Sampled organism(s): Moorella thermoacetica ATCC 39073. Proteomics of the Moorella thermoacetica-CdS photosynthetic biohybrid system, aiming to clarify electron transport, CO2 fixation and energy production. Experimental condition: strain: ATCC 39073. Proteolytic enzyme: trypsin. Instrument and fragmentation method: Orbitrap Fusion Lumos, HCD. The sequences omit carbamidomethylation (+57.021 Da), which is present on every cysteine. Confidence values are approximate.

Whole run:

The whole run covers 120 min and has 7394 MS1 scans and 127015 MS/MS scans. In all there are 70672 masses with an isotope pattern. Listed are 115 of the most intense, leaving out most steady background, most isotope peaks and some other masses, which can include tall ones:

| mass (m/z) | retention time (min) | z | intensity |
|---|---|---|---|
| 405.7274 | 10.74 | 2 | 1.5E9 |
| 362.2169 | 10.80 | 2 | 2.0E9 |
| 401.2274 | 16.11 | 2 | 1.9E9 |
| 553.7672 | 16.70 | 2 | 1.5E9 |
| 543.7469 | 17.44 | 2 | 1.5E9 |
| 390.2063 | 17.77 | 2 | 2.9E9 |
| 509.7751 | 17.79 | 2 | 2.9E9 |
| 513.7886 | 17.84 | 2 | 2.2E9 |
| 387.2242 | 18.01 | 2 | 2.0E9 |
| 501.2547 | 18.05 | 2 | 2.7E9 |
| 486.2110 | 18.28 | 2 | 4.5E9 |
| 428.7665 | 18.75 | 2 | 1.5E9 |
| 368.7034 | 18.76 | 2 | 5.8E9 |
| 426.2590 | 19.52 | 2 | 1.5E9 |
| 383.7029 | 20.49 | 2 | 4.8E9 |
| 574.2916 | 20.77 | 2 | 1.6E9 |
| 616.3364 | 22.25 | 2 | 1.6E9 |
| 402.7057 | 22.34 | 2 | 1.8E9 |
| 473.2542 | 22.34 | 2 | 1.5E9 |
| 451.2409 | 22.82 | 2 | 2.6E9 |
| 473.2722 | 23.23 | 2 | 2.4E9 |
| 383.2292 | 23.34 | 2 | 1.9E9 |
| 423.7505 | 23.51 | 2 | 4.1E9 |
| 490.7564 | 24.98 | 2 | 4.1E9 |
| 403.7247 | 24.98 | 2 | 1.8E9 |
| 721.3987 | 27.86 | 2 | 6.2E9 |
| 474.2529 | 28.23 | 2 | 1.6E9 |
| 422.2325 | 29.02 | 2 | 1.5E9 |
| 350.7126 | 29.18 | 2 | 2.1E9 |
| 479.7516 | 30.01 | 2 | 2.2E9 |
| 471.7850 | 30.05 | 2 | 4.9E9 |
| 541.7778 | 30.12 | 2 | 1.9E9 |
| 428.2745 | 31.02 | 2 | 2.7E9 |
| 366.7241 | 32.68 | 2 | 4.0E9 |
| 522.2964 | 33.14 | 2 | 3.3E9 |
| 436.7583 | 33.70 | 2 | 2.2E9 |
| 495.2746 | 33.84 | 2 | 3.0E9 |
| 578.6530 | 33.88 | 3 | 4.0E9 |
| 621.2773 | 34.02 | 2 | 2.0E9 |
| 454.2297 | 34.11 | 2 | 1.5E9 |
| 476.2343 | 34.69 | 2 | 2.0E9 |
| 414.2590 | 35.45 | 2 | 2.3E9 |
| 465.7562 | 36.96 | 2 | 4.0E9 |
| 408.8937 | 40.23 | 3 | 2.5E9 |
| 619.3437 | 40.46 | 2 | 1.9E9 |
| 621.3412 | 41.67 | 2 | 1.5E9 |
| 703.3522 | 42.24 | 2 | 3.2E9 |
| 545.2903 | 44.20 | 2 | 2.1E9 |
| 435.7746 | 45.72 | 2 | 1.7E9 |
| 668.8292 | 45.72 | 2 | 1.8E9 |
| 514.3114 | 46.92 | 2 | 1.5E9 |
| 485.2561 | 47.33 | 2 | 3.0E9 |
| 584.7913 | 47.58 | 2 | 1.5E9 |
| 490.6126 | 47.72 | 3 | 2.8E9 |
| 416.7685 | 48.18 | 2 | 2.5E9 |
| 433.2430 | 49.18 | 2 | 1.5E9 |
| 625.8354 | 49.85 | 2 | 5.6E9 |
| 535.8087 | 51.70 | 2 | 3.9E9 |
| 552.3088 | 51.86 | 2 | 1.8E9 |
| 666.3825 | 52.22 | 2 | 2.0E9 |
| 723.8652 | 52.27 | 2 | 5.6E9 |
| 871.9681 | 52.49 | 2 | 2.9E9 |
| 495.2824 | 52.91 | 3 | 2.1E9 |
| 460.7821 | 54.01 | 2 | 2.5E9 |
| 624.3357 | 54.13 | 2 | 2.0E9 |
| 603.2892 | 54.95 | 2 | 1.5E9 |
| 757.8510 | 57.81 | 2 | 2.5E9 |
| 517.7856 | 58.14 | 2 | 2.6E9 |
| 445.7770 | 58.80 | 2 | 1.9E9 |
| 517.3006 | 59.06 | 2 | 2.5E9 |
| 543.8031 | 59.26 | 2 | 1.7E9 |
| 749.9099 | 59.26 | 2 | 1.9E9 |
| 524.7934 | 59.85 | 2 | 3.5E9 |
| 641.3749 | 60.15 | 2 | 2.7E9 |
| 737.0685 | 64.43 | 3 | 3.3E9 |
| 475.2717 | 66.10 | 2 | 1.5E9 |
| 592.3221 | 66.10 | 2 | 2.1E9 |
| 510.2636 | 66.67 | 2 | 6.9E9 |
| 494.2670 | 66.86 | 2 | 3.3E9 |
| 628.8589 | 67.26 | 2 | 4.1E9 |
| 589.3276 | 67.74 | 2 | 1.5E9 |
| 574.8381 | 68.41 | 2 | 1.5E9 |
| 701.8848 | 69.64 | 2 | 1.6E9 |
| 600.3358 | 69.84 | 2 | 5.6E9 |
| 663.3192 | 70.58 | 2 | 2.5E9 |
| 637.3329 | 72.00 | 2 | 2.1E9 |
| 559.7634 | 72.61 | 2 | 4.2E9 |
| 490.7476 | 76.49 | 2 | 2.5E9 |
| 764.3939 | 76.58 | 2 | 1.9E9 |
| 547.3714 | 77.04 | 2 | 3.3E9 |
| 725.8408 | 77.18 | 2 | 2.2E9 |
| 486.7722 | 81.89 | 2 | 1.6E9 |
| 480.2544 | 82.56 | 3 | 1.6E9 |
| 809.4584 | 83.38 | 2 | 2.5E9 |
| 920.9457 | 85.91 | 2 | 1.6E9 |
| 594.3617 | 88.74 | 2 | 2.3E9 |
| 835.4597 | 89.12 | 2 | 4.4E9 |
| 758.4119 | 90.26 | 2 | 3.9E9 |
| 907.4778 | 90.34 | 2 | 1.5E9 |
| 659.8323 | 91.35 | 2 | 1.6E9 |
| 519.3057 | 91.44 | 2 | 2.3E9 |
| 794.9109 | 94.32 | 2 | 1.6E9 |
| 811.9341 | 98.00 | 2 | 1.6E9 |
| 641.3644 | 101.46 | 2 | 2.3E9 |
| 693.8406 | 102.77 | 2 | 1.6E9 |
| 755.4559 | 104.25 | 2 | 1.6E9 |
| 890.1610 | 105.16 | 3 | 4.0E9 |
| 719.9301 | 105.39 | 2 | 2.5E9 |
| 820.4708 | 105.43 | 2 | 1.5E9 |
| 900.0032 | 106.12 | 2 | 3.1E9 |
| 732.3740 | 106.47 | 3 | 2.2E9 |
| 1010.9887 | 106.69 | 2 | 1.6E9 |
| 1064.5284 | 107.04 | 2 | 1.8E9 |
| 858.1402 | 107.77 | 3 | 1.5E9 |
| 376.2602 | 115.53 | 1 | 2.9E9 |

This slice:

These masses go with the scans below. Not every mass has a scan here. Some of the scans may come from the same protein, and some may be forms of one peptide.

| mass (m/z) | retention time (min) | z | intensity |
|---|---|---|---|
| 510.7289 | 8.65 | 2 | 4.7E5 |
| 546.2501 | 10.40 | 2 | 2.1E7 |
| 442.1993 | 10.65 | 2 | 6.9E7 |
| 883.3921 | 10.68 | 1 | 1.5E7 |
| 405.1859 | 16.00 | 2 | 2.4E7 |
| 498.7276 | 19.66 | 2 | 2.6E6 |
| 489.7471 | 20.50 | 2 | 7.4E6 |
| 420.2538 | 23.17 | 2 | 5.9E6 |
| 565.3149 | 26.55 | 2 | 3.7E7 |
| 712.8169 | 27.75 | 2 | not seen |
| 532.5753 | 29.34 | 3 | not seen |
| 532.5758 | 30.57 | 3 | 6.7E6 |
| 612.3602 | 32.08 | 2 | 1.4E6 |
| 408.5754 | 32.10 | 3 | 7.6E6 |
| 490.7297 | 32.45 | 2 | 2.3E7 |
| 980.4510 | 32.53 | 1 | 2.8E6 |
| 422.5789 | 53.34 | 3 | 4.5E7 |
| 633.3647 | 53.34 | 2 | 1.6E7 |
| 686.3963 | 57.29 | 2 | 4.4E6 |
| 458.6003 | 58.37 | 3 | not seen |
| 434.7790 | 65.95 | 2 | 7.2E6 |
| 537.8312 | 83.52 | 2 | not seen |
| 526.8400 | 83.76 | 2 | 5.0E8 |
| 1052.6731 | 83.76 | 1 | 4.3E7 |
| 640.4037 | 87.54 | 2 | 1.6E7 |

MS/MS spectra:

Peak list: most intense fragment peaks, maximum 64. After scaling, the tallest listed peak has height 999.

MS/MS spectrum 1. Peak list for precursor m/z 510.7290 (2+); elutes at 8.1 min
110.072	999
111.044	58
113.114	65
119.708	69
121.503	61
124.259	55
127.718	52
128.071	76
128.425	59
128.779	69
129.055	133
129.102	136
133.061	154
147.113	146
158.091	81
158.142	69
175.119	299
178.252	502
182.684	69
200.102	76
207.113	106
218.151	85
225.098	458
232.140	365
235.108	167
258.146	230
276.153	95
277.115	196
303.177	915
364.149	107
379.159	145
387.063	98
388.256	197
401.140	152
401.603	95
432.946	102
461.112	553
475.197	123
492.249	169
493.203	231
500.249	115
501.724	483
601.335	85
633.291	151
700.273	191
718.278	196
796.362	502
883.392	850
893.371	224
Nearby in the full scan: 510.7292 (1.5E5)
Best hit: HSYTNDQR
Probability correct: 0.98
Source protein: Glyceraldehyde-3-phosphate dehydrogenase (Moth_0262, Q2RLU2)
Annotated peaks:
mz,ion
110.072,Imm-H
158.091,y1-NH3+
175.119,y1+
225.098,b2+
303.177,y2+
379.159,int. YTN
501.724,p-H2O++
633.291,y5+
700.273,b6-H2O+
718.278,b6+
796.362,y6+
883.392,y7+

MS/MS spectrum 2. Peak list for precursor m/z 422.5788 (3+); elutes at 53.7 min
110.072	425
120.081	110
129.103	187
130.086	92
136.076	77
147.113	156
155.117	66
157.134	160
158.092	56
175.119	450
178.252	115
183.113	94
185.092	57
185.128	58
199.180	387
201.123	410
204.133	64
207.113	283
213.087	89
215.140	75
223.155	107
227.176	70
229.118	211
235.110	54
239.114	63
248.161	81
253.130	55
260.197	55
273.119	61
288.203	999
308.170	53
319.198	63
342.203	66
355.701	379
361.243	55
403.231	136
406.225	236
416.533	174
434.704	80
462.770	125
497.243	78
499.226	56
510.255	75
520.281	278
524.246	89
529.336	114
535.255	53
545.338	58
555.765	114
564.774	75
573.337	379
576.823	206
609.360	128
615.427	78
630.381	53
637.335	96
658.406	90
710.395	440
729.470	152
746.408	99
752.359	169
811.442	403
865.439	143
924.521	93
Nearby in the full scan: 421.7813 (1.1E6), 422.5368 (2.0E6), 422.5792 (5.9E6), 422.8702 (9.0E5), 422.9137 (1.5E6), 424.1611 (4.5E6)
Best hit: ILDLTHK[Acetyl]DLR
Probability correct: 0.90
Source protein: Glyceraldehyde-3-phosphate dehydrogenase (Moth_0262, Q2RLU2)
Annotated peaks:
mz,ion
110.072,Imm-H
158.092,y1-NH3+
175.119,y1+
199.180,a2+
201.123,int. LD-CO
215.140,int. LT
227.176,b2+
229.118,int. LD
239.114,int. TH
288.203,y2+
308.170,int. HK[Acetyl]
342.203,b3+
355.701,y5++
403.231,y3+
406.225,y6++
462.770,y7++
520.281,y8++
524.246,int. THK[Acetyl]D
573.337,y4+
576.823,y9++
710.395,y5+
811.442,y6+
924.521,y7+

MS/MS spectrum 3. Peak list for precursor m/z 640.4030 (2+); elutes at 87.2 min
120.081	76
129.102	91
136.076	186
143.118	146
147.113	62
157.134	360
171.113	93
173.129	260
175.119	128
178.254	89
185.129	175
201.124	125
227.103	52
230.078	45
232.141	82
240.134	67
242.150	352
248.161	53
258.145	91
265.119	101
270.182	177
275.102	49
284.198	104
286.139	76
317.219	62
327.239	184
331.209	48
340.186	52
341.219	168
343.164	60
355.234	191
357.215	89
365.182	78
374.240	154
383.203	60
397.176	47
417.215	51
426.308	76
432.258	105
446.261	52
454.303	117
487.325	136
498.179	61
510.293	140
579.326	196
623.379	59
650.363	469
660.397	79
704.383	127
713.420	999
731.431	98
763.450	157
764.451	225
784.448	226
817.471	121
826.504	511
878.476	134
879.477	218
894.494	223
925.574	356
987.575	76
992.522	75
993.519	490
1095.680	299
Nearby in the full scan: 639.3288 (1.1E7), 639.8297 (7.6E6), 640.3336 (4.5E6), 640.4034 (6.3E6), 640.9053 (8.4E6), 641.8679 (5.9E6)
Best hit: AIGLVLPELK[Acetyl]GK
Probability correct: 0.90
Source protein: Glyceraldehyde-3-phosphate dehydrogenase (Moth_0262, Q2RLU2)
Annotated peaks:
mz,ion
129.102,y1-H2O+
143.118,Imm-K(ac)
147.113,y1+
157.134,a2+
185.129,b2+
242.150,b3+
270.182,int. GLV
284.198,int. IGL
327.239,a4+
340.186,int. LPE
341.219,int. LK[Acetyl]G
355.234,b4+
357.215,y6++
374.240,y3+
426.308,a5+
454.303,b5+
487.325,y4+
510.293,int. PELK[Acetyl]
713.420,y6+
826.504,y7+
925.574,y8+
1095.680,y10+

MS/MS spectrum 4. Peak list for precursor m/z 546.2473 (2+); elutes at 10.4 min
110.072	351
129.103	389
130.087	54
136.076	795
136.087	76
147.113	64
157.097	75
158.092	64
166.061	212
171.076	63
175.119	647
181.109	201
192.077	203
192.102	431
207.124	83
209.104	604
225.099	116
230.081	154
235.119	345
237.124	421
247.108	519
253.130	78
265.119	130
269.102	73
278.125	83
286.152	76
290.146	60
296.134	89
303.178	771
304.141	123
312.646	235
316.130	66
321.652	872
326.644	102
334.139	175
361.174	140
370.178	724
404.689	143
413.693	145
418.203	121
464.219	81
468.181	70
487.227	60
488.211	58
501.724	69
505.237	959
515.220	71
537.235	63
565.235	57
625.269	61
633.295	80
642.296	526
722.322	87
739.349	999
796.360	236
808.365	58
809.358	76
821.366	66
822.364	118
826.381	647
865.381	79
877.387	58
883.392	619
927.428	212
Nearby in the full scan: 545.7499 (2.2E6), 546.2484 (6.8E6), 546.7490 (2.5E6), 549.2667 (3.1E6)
Against scan 1, the neutral mass is about 71.04 Da heavier. The peaks in common include scan 1's y1+, y2+, y5+, y6+ and y7+. Moved by the same mass: that scan's b2+ to 296.134 (b3+ here).
Best hit: AHSYTNDQR
Probability correct: 0.95
Source protein: Glyceraldehyde-3-phosphate dehydrogenase (Moth_0262, Q2RLU2)
Annotated peaks:
mz,ion
110.072,Imm-H
136.076,Imm-Y
158.092,y1-NH3+
175.119,y1+
181.109,a2+
209.104,b2+
278.125,b3-H2O+
286.152,y2-NH3+
296.134,b3+
303.178,y2+
418.203,y3+
501.724,y8-H2O++
515.220,y4-NH3+
633.295,y5+
796.360,y6+
865.381,y7-H2O+
883.392,y7+
Further peaks fit a co-eluting peptide: YTSPHSQDR/2 at m/z 545.75, with b2+ 265.119, y2+ 290.146, y4+ 505.237, y5+ 642.296, y6+ 739.349, y7+ 826.381, y8+ 927.428

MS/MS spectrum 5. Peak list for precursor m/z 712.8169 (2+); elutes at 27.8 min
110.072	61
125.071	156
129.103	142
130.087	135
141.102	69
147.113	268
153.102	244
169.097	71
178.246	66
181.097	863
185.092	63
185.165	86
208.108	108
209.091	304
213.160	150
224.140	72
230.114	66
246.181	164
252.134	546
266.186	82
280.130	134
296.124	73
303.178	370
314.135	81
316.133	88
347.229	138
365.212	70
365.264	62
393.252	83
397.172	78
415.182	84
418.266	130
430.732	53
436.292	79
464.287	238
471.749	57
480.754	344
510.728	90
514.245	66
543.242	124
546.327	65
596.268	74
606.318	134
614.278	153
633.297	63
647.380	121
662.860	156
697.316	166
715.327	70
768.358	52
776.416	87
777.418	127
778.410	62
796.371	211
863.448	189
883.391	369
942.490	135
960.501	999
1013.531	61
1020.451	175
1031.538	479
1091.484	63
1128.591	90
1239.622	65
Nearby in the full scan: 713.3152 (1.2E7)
Relative to scan 4, this peptide measures about 333.14 Da heavier. Shared peaks include that scan's y2+, y5+ and y7+.
Best hit: MTTAHSYTNDQR
Probability correct: 0.95
Source protein: Glyceraldehyde-3-phosphate dehydrogenase (Moth_0262, Q2RLU2)
Annotated peaks:
mz,ion
110.072,Imm-H
303.178,y2+
316.133,b3-H2O+
510.728,y8++
633.297,y5+
883.391,y7+
1020.451,y8+
1091.484,y9+

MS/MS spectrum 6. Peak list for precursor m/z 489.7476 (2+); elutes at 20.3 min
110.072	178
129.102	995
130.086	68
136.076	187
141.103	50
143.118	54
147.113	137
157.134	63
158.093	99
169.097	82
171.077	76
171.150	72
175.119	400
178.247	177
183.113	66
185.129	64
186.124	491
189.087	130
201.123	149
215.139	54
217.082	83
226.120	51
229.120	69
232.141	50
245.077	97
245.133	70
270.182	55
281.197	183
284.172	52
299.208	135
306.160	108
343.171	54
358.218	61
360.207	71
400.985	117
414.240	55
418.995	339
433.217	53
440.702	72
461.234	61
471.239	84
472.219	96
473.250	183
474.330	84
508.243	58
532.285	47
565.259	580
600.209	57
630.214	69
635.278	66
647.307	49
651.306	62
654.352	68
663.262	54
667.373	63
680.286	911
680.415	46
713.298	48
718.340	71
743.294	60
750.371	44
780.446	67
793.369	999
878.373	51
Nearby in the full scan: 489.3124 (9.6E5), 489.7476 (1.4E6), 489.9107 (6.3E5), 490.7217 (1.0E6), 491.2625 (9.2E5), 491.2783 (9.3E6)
Best hit: GKLN[Deamidated]GMAMR
Probability correct: 0.99
Source protein: Glyceraldehyde-3-phosphate dehydrogenase (Moth_0262, Q2RLU2)
Annotated peaks:
mz,ion
158.093,y1-NH3+
169.097,b2-NH3+
175.119,y1+
186.124,b2+
201.123,int. LN[Deamidated]-CO
229.120,int. LN[Deamidated]
281.197,b3-H2O+
299.208,b3+
306.160,y2+
461.234,y8++
565.259,y5+
663.262,y6-NH3+
680.286,y6+
793.369,y7+

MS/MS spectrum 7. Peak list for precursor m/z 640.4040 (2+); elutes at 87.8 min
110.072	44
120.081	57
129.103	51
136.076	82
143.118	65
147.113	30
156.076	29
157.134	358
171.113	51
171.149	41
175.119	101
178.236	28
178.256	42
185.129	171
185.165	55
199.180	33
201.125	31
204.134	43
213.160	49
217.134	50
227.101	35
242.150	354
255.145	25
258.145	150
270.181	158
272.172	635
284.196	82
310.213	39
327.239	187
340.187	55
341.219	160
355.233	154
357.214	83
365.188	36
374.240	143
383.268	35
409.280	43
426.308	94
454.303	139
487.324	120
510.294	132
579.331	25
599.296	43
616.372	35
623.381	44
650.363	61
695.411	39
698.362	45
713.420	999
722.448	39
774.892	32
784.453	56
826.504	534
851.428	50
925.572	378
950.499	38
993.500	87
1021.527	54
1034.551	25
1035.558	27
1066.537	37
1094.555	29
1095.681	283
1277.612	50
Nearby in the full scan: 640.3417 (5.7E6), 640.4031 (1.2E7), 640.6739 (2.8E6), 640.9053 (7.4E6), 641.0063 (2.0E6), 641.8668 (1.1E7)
Same precursor as scan 3. Shared peaks include that scan's y1+, y3+, y4+, y6+, y6++, y7+, y8+ and y10+.
Best hit: AIGLVLPELK[Acetyl]GK
Probability correct: 0.90
Source protein: Glyceraldehyde-3-phosphate dehydrogenase (Moth_0262, Q2RLU2)
Annotated peaks:
mz,ion
129.103,y1-H2O+
143.118,Imm-K(ac)
147.113,y1+
157.134,a2+
171.113,int. IG
185.129,b2+
185.165,int. LV-CO
204.134,y2+
213.160,int. LV
227.101,int. PE
242.150,b3+
270.181,int. GLV
284.196,int. LK[Acetyl]
310.213,int. VLP
327.239,a4+
340.187,int. LPE
341.219,int. LK[Acetyl]G
355.233,b4+
357.214,y6++
374.240,y3+
383.268,int. IGLV
426.308,a5+
454.303,b5+
487.324,y4+
510.294,int. PELK[Acetyl]
616.372,y5+
695.411,y6-H2O+
713.420,y6+
826.504,y7+
925.572,y8+
1095.681,y10+

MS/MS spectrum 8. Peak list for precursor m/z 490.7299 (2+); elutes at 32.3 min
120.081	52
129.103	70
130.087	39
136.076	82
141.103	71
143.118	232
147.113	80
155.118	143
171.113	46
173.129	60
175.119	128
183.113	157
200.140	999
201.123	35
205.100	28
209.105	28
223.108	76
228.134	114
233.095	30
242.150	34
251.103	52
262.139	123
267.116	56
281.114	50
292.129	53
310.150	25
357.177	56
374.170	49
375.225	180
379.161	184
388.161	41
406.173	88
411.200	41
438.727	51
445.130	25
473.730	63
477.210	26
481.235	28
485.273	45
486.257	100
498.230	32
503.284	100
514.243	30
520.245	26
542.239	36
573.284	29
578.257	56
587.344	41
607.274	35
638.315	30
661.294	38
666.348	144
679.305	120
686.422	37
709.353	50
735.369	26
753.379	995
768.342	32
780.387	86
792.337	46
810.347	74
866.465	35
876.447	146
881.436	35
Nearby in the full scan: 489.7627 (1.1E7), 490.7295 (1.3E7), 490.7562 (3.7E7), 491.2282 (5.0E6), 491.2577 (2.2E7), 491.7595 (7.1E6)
Best hit: GLMTTAHSY
Probability correct: 0.90
Source protein: Glyceraldehyde-3-phosphate dehydrogenase (Moth_0262, Q2RLU2)
Annotated peaks:
mz,ion
136.076,Imm-Y
143.118,a2+
171.113,b2+
251.103,y2-H2O+
388.161,y3-H2O+
406.173,y3+
477.210,y4+
578.257,y5+
661.294,y6-H2O+
679.305,y6+
792.337,y7-H2O+
810.347,y7+

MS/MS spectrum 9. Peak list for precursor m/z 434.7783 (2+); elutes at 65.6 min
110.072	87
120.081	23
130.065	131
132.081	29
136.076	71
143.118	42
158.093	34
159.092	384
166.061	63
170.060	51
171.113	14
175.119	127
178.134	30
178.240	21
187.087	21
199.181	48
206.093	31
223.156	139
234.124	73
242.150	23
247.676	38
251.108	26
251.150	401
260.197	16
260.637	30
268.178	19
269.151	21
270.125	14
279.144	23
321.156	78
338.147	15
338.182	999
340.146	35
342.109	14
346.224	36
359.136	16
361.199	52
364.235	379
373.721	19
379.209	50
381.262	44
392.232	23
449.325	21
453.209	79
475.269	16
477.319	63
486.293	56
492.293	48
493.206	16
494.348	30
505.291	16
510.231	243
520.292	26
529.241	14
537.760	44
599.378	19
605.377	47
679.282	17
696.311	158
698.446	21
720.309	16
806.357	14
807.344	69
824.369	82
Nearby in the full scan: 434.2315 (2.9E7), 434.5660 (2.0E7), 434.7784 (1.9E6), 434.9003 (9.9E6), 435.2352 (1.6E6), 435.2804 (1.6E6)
Best hit: GLVLPELK
Probability correct: 0.35
Source protein: Glyceraldehyde-3-phosphate dehydrogenase (Moth_0262, Q2RLU2), if the peptide is right
Annotated peaks:
mz,ion
143.118,a2+
171.113,b2+
260.197,y2+
486.293,y4+
599.378,y5+
698.446,y6+

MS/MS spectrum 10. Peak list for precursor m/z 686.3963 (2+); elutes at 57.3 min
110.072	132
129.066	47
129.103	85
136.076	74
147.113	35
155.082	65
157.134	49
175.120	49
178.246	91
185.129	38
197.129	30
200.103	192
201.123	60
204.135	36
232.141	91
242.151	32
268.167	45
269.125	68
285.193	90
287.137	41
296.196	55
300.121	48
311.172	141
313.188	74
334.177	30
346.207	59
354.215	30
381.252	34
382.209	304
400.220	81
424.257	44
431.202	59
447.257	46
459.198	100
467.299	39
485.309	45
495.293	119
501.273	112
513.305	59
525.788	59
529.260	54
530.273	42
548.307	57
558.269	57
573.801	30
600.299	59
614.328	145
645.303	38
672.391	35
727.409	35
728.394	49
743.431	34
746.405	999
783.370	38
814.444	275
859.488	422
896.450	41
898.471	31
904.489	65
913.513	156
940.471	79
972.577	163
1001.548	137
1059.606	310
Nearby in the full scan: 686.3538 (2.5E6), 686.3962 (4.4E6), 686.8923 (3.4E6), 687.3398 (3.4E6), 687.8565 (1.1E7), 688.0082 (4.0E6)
Best hit: AGALSIIPTTTGAAK
Probability correct: 0.99
Source protein: Glyceraldehyde-3-phosphate dehydrogenase (Moth_0262, Q2RLU2)
Annotated peaks:
mz,ion
129.066,b2+
129.103,y1-H2O+
147.113,y1+
157.134,int. AL-CO
185.129,int. AL
200.103,b3+
201.123,y2-NH3+
242.151,int. GAL
285.193,a4+
313.188,b4+
346.207,y4+
382.209,b5-H2O+
400.220,b5+
447.257,y5+
485.309,a6+
495.293,b6-H2O+
513.305,b6+
529.260,int. PTTTGA
548.307,y6+
728.394,y8-H2O+
746.405,y8+
859.488,y9+
972.577,y10+
1059.606,y11+

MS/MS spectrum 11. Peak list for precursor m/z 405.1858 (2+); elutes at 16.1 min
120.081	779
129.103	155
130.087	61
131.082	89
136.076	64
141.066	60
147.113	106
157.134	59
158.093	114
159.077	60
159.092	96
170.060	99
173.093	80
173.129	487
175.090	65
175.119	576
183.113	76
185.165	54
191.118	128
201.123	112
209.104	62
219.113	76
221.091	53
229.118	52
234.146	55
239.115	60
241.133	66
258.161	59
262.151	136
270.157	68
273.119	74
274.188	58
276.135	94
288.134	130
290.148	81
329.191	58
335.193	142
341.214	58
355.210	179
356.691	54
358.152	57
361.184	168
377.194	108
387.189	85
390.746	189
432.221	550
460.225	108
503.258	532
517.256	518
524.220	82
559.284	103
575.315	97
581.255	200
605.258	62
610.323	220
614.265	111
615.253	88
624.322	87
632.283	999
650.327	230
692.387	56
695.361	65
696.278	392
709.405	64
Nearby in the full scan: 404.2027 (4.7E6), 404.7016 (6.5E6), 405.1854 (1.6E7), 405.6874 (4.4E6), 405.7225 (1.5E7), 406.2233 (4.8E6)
Best hit: LN[Deamidated]GM[Oxidation]AMR
Probability correct: 0.95
Source protein: Glyceraldehyde-3-phosphate dehydrogenase (Moth_0262, Q2RLU2)
Annotated peaks:
mz,ion
158.093,y1-NH3+
175.119,y1+
201.123,a2+
229.118,b2+
377.194,y3+
517.256,y5-CH4SO+
581.255,y5+
632.283,y6-CH4SO+
696.278,y6+

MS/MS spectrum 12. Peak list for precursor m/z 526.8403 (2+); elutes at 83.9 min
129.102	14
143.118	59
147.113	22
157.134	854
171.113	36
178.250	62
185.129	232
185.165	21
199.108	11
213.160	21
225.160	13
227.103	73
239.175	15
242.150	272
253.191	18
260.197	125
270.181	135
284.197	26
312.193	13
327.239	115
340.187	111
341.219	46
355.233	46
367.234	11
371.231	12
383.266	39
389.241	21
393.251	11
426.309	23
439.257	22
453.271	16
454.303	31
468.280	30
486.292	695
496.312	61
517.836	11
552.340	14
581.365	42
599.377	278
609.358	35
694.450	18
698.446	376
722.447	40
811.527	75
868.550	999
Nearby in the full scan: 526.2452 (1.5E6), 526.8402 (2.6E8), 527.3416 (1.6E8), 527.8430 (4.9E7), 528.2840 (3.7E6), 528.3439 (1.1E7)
Relative to scan 3, the neutral mass is about 227.13 Da lighter. Shared peaks include that scan's b2+, b3+, b4+, b5+ and y1+. Shifted by that mass: scan 3's y4+ to 260.197 (y2+ here), y6+ to 486.292 (y4+ here), y7+ to 599.377 (y5+ here), y8+ to 698.446 (y6+ here), y10+ to 868.550 (y8+ here).
Best hit: AIGLVLPELK
Probability correct: 0.99
Source protein: Glyceraldehyde-3-phosphate dehydrogenase (Moth_0262, Q2RLU2)
Annotated peaks:
mz,ion
129.102,y1-H2O+
143.118,int. IG-CO
147.113,y1+
157.134,a2+
171.113,int. IG
185.129,b2+
185.165,int. LV-CO
199.108,int. PE-CO
213.160,int. LV
227.103,int. PE
242.150,b3+
260.197,y2+
270.181,int. GLV
284.197,int. IGL
327.239,a4+
340.187,int. LPE
355.233,b4+
371.231,y3-H2O+
383.266,int. IGLV
389.241,y3+
426.309,a5+
439.257,int. VLPE
453.271,int. LPEL
454.303,b5+
468.280,y4-H2O+
486.292,y4+
517.836,p-H2O++
581.365,y5-H2O+
599.377,y5+
698.446,y6+
811.527,y7+
868.550,y8+

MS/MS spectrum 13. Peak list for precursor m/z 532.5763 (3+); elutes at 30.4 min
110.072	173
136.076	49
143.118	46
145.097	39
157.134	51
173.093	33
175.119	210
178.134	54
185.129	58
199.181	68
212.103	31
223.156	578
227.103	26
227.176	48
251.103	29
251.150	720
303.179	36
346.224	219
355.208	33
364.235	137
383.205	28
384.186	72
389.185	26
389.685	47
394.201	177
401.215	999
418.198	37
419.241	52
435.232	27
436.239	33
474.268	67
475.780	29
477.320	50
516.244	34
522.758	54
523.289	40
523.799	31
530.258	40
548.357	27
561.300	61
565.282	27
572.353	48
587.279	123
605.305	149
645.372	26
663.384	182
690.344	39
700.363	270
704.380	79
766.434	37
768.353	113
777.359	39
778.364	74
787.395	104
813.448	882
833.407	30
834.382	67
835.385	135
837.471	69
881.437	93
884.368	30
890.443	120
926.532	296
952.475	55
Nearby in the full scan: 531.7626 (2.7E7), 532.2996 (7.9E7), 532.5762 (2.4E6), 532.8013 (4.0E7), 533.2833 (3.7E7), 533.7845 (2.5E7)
Best hit: none found

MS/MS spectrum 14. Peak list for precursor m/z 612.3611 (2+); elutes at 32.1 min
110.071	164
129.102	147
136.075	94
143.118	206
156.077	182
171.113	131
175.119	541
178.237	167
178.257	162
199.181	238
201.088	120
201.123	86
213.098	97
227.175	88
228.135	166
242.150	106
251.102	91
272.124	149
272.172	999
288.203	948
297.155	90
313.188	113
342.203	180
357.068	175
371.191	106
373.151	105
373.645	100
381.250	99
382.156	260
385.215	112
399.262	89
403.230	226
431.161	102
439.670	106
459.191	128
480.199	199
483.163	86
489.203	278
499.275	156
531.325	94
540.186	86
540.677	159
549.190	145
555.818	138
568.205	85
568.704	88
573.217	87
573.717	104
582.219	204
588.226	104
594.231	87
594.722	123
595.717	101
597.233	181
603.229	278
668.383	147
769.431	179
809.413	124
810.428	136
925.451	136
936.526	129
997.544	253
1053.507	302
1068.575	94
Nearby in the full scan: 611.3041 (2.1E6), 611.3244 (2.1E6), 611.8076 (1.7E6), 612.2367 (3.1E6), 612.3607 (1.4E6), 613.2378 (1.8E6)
Compared with scan 2, the neutral mass is about 42.01 Da lighter. Recurring here: that scan's b2+, b3+, y1+, y2+ and y3+. Shifted by that mass, divided by the ion's charge: that scan's y4+ to 531.325, y5+ to 668.383, y6+ to 769.431, y8++ to 499.275, y9++ to 555.818.
Best hit: ILDLTHKDLR
Probability correct: 0.99
Source protein: Glyceraldehyde-3-phosphate dehydrogenase (Moth_0262, Q2RLU2)
Annotated peaks:
mz,ion
110.071,Imm-H
175.119,y1+
199.181,a2+
227.175,b2+
288.203,y2+
342.203,b3+
403.230,y3+
499.275,y8++
531.325,y4+
555.818,y9++
668.383,y5+
769.431,y6+
997.544,y8+

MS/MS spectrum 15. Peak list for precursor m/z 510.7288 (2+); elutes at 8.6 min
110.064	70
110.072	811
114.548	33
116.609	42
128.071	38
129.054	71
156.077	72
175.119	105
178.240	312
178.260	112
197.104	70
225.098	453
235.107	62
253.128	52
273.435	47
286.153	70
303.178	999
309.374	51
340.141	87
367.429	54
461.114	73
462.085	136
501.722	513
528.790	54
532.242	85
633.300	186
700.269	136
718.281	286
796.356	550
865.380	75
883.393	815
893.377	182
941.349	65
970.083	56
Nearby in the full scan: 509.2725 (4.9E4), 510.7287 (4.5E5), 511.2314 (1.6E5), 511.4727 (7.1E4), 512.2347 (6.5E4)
The same precursor as scan 1 and at about the same time. Shared peaks include scan 1's b2+, b6+, y1+, y2+, y5+, y6+ and y7+.
Best hit: HSYTNDQR
Probability correct: 0.99
Source protein: Glyceraldehyde-3-phosphate dehydrogenase (Moth_0262, Q2RLU2)
Annotated peaks:
mz,ion
110.072,Imm-H
175.119,y1+
197.104,a2+
225.098,b2+
286.153,y2-NH3+
303.178,y2+
501.722,p-H2O++
532.242,y4+
633.300,y5+
700.269,b6-H2O+
718.281,b6+
796.356,y6+
865.380,y7-H2O+
883.393,y7+

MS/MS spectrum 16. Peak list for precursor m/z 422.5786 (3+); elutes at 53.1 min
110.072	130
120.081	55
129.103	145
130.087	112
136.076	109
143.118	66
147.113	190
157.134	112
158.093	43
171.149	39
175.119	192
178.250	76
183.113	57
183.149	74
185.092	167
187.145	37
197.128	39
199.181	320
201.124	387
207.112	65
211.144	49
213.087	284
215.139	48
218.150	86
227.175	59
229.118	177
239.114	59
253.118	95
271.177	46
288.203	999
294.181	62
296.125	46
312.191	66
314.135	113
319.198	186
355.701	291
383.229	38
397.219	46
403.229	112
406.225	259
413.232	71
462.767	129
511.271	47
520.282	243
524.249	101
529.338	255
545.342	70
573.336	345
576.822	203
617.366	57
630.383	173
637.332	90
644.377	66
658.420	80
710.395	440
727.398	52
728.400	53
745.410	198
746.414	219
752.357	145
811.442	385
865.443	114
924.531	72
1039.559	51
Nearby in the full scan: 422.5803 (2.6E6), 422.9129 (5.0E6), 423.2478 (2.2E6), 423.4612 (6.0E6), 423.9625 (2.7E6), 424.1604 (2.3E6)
The same precursor as scan 2. Shared peaks include that scan's y5+, y5++, y6+, y6++, y7+, y7++, y8++ and y9++.
Best hit: ILDLTHK[Acetyl]DLR
Probability correct: 0.90
Source protein: Glyceraldehyde-3-phosphate dehydrogenase (Moth_0262, Q2RLU2)
Annotated peaks:
mz,ion
110.072,Imm-H
143.118,Imm-K(ac)
158.093,y1-NH3+
175.119,y1+
187.145,int. LT-CO
197.128,int. LT-H2O
199.181,a2+
201.124,int. LD-CO
215.139,int. LT
227.175,b2+
229.118,int. LD
239.114,int. TH
271.177,y2-NH3+
288.203,y2+
355.701,y5++
397.219,y6-H2O++
403.229,y3+
406.225,y6++
462.767,y7++
511.271,y8-H2O++
520.282,y8++
524.249,int. THK[Acetyl]D
573.336,y4+
576.822,y9++
710.395,y5+
811.442,y6+
924.531,y7+
1039.559,y8+

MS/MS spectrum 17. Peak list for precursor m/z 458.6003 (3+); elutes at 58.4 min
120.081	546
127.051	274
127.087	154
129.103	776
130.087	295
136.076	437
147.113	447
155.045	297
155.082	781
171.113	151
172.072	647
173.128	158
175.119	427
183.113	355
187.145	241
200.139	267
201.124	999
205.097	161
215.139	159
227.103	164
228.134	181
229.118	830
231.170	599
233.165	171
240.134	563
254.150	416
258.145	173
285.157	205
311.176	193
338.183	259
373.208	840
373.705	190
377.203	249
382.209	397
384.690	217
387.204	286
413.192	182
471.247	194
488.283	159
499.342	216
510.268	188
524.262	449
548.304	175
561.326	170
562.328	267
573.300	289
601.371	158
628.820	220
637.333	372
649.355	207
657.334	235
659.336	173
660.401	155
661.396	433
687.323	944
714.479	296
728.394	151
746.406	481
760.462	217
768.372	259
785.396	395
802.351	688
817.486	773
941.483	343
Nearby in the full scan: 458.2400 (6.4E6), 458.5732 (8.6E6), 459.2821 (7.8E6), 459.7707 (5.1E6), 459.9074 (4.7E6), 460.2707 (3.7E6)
Best hit: AGALSIIPTTTGAAK isolated at M+2
Probability correct: 0.90
Source protein: Glyceraldehyde-3-phosphate dehydrogenase (Moth_0262, Q2RLU2)
Annotated peaks:
mz,ion
129.103,y1-H2O+
130.087,y1-NH3+
147.113,y1+
200.139,y2-H2O+
201.124,y2-NH3+
373.705,y8++
382.209,b5-H2O+
548.304,y6+
649.355,y7+
728.394,y8-H2O+
746.406,y8+

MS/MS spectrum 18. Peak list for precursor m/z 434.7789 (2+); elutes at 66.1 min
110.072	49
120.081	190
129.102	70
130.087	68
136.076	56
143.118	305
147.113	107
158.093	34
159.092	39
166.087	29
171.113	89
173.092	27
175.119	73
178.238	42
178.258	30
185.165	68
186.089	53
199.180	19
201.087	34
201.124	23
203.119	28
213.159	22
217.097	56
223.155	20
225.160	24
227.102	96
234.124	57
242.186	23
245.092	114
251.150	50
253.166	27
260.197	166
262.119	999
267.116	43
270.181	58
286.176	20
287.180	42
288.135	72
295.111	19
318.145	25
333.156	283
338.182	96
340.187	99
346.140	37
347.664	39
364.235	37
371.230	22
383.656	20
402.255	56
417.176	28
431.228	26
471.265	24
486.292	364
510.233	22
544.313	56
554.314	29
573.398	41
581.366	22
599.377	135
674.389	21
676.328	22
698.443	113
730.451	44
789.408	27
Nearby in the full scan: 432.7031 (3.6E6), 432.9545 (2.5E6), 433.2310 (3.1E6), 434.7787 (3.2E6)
Compared with scan 12, this peptide measures about 184.12 Da lighter. The peaks in common include scan 12's y1+, y2+, y4+, y5+ and y6+. Shifted by that mass: scan 12's b4+ to 171.113 (b2+ here), b5+ to 270.181 (b3+ here).
Best hit: GLVLPELK
Probability correct: 0.99
Source protein: Glyceraldehyde-3-phosphate dehydrogenase (Moth_0262, Q2RLU2)
Annotated peaks:
mz,ion
129.102,y1-H2O+
130.087,y1-NH3+
143.118,a2+
147.113,y1+
171.113,b2+
242.186,a3+
260.197,y2+
270.181,b3+
340.187,int. LPE
371.230,y3-H2O+
486.292,y4+
581.366,y5-H2O+
599.377,y5+
698.443,y6+

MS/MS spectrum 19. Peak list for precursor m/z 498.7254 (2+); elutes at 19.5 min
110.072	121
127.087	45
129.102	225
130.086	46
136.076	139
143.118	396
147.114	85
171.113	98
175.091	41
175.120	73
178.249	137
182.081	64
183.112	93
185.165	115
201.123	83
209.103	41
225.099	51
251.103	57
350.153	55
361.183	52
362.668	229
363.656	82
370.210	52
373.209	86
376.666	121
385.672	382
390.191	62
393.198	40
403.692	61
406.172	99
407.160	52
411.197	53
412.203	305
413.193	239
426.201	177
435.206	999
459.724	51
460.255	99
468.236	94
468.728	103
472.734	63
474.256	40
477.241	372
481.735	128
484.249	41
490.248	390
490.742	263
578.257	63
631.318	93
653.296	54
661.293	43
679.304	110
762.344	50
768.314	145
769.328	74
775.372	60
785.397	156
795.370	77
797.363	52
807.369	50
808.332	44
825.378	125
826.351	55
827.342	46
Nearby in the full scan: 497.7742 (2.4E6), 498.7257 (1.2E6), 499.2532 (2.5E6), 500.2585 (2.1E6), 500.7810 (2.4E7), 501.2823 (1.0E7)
Compared with scan 8, this peptide measures about 15.99 Da heavier. The peaks in common include scan 8's b2+, y3+, y5+ and y6+.
Best hit: GLM[Oxidation]TTAHSY
Probability correct: 0.80
Source protein: Glyceraldehyde-3-phosphate dehydrogenase (Moth_0262, Q2RLU2), if the peptide is right
Annotated peaks:
mz,ion
110.072,Imm-H
136.076,Imm-Y
143.118,a2+
171.113,b2+
182.081,y1+
251.103,y2-H2O+
406.172,y3+
578.257,y5+
661.293,y6-H2O+
679.304,y6+
762.344,y7-CH4SO+
797.363,b8-H2O+
808.332,y7-H2O+

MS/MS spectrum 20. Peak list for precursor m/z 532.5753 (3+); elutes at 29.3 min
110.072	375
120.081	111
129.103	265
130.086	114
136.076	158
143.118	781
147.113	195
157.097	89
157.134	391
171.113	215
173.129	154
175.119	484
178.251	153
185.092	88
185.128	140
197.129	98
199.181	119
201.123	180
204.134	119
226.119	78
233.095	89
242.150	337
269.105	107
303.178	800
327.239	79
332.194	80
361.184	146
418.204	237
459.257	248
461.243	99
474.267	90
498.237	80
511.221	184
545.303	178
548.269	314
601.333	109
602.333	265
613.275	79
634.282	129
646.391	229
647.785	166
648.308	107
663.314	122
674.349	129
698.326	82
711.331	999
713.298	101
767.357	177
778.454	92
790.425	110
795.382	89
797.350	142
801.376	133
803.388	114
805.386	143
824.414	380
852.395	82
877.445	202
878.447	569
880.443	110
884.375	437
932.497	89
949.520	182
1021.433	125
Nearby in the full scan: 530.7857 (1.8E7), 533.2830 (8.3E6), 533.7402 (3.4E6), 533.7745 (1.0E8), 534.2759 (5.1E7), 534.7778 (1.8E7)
Relative to scan 4, the neutral mass is about 504.22 Da heavier. Recurring here: scan 4's y1+, y2+ and y3+.
Best hit: GLMTTAHSYTN[Deamidated]DQR
Probability correct: 0.98
Source protein: Glyceraldehyde-3-phosphate dehydrogenase (Moth_0262, Q2RLU2)
Annotated peaks:
mz,ion
110.072,Imm-H
136.076,Imm-Y
143.118,a2+
171.113,b2+
175.119,y1+
303.178,y2+
418.204,y3+
511.221,y8++
634.282,y5+
647.785,y11++
713.298,y12++
797.350,y6+
884.375,y7+
1021.433,y8+

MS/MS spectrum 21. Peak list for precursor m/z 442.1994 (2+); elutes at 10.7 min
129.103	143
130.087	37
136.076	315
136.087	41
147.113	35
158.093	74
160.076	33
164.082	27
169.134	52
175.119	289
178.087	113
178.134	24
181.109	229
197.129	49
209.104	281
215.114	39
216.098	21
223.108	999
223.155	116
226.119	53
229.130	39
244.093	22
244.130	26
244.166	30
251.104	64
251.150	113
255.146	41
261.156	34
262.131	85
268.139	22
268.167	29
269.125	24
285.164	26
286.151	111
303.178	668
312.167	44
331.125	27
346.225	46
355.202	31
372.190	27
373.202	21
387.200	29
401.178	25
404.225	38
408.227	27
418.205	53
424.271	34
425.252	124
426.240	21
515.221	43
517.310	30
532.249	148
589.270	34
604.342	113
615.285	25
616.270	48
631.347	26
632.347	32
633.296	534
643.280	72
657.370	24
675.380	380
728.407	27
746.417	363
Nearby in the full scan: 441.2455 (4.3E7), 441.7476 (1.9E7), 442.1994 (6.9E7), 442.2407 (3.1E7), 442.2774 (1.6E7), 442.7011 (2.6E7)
Compared with scan 15, the neutral mass is about 137.06 Da lighter. Shared peaks include scan 15's y1+, y2+, y4+ and y5+.
Best hit: SYTNDQR
Probability correct: 0.99
Source protein: Glyceraldehyde-3-phosphate dehydrogenase (Moth_0262, Q2RLU2)
Annotated peaks:
mz,ion
136.076,Imm-Y
158.093,y1-NH3+
175.119,y1+
216.098,int. TN
223.108,a2+
244.093,int. DQ
251.104,b2+
286.151,y2-NH3+
303.178,y2+
331.125,int. TND
401.178,y3-NH3+
418.205,y3+
515.221,y4-NH3+
532.249,y4+
615.285,y5-H2O+
616.270,y5-NH3+
633.296,y5+

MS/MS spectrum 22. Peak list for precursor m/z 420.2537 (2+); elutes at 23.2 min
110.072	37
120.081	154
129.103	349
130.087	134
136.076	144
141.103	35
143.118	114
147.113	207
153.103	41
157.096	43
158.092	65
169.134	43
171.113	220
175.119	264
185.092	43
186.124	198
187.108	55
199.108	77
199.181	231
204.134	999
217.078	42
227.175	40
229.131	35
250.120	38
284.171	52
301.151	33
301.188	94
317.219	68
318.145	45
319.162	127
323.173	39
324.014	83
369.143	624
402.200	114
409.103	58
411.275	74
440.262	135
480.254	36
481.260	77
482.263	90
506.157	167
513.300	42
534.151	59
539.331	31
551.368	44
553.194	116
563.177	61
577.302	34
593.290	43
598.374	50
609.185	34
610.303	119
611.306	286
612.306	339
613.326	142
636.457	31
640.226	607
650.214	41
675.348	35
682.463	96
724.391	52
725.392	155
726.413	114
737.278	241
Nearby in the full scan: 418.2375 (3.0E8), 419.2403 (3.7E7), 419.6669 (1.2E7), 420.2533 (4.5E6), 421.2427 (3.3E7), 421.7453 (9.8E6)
Relative to scan 14, the neutral mass is about 384.21 Da lighter. Recurring here: that scan's b2+. Shifted by that mass: scan 14's y4+ to 147.113 (y1+ here), y5+ to 284.171 (y2+ here), y8+ to 613.326 (y5+ here).
Best hit: ILDLTHK
Probability correct: 0.90
Source protein: Glyceraldehyde-3-phosphate dehydrogenase (Moth_0262, Q2RLU2)
Annotated peaks:
mz,ion
110.072,Imm-H
129.103,y1-H2O+
130.087,y1-NH3+
147.113,y1+
199.181,a2+
227.175,b2+
284.171,y2+
613.326,y5+
726.413,y6+

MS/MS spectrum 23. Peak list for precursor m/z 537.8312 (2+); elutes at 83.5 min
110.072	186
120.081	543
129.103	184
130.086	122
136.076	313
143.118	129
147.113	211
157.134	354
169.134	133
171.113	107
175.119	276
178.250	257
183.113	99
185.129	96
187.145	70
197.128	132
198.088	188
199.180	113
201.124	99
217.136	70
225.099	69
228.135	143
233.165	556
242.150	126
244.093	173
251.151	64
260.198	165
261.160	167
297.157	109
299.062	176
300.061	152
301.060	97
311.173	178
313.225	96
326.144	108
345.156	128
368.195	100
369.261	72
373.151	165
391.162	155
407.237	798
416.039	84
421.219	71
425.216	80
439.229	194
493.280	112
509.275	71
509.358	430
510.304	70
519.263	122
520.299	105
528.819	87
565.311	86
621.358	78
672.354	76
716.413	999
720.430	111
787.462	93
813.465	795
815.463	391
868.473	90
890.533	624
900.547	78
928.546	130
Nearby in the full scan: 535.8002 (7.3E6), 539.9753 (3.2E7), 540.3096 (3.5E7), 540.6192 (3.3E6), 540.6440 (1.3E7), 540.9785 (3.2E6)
Against scan 12, the neutral mass is about 21.98 Da heavier. Recurring here: scan 12's b2+, b3+, y1+ and y2+. Shifted by that mass: that scan's y5+ to 621.358, y6+ to 720.430, y8+ to 890.533.
Best hit: AIGLVLPELK + a sodium ion in place of a proton (+21.982 Da) (site open)
Probability correct: 0.90
Source protein: Glyceraldehyde-3-phosphate dehydrogenase (Moth_0262, Q2RLU2)
Annotated peaks:
mz,ion
129.103,y1-H2O+
130.086,y1-NH3+
147.113,y1+
157.134,a2+
185.129,b2+
242.150,b3+
260.198,y2+
528.819,p-H2O++
621.358,y5+
720.430,y6+
815.463,b8+
890.533,y8+
928.546,b9+

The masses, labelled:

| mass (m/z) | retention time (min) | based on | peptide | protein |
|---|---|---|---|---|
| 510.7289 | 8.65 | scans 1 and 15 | HSYTNDQR | Glyceraldehyde-3-phosphate dehydrogenase (Q2RLU2) |
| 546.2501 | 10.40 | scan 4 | AHSYTNDQR | Glyceraldehyde-3-phosphate dehydrogenase (Q2RLU2) |
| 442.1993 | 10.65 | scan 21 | SYTNDQR | Glyceraldehyde-3-phosphate dehydrogenase (Q2RLU2) |
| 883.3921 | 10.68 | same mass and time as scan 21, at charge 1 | SYTNDQR | Glyceraldehyde-3-phosphate dehydrogenase (Q2RLU2) |
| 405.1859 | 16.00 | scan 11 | LN[Deamidated]GM[Oxidation]AMR | Glyceraldehyde-3-phosphate dehydrogenase (Q2RLU2) |
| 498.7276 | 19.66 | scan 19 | GLM[Oxidation]TTAHSY (uncertain) | Glyceraldehyde-3-phosphate dehydrogenase (Q2RLU2), if the peptide is right |
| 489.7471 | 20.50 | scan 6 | GKLN[Deamidated]GMAMR | Glyceraldehyde-3-phosphate dehydrogenase (Q2RLU2) |
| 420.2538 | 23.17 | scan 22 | ILDLTHK | Glyceraldehyde-3-phosphate dehydrogenase (Q2RLU2) |
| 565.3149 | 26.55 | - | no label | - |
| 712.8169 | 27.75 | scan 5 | MTTAHSYTNDQR | Glyceraldehyde-3-phosphate dehydrogenase (Q2RLU2) |
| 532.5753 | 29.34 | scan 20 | GLMTTAHSYTN[Deamidated]DQR | Glyceraldehyde-3-phosphate dehydrogenase (Q2RLU2) |
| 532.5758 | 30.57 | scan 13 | no label | - |
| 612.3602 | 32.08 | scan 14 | ILDLTHKDLR | Glyceraldehyde-3-phosphate dehydrogenase (Q2RLU2) |
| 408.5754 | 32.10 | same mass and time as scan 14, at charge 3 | ILDLTHKDLR | Glyceraldehyde-3-phosphate dehydrogenase (Q2RLU2) |
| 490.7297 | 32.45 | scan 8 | GLMTTAHSY | Glyceraldehyde-3-phosphate dehydrogenase (Q2RLU2) |
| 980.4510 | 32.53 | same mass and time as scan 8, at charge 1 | GLMTTAHSY | Glyceraldehyde-3-phosphate dehydrogenase (Q2RLU2) |
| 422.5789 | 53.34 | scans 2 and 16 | ILDLTHK[Acetyl]DLR | Glyceraldehyde-3-phosphate dehydrogenase (Q2RLU2) |
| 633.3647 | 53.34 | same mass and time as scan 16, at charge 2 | ILDLTHK[Acetyl]DLR | Glyceraldehyde-3-phosphate dehydrogenase (Q2RLU2) |
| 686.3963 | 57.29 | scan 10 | AGALSIIPTTTGAAK | Glyceraldehyde-3-phosphate dehydrogenase (Q2RLU2) |
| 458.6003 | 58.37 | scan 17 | AGALSIIPTTTGAAK isolated at M+2 | Glyceraldehyde-3-phosphate dehydrogenase (Q2RLU2) |
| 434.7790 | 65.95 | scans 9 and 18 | GLVLPELK | Glyceraldehyde-3-phosphate dehydrogenase (Q2RLU2) |
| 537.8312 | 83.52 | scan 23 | AIGLVLPELK + a sodium ion in place of a proton (+21.982 Da) (site open) | Glyceraldehyde-3-phosphate dehydrogenase (Q2RLU2) |
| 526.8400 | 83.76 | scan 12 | AIGLVLPELK | Glyceraldehyde-3-phosphate dehydrogenase (Q2RLU2) |
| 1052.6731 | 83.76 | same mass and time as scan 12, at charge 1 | AIGLVLPELK | Glyceraldehyde-3-phosphate dehydrogenase (Q2RLU2) |
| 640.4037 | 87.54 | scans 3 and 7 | AIGLVLPELK[Acetyl]GK | Glyceraldehyde-3-phosphate dehydrogenase (Q2RLU2) |

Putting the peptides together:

- Scans 1, 2, 3, 4, 5, 6, 7, 8, 10, 11, 12, 14, 15, 16, 17, 18, 20, 21, 22 and 23: 14 peptides of Glyceraldehyde-3-phosphate dehydrogenase (Moth_0262, Q2RLU2). These scans cover residues 173-196 and 200-233 of its 335 residues. Scans 9 and 19 may belong here too.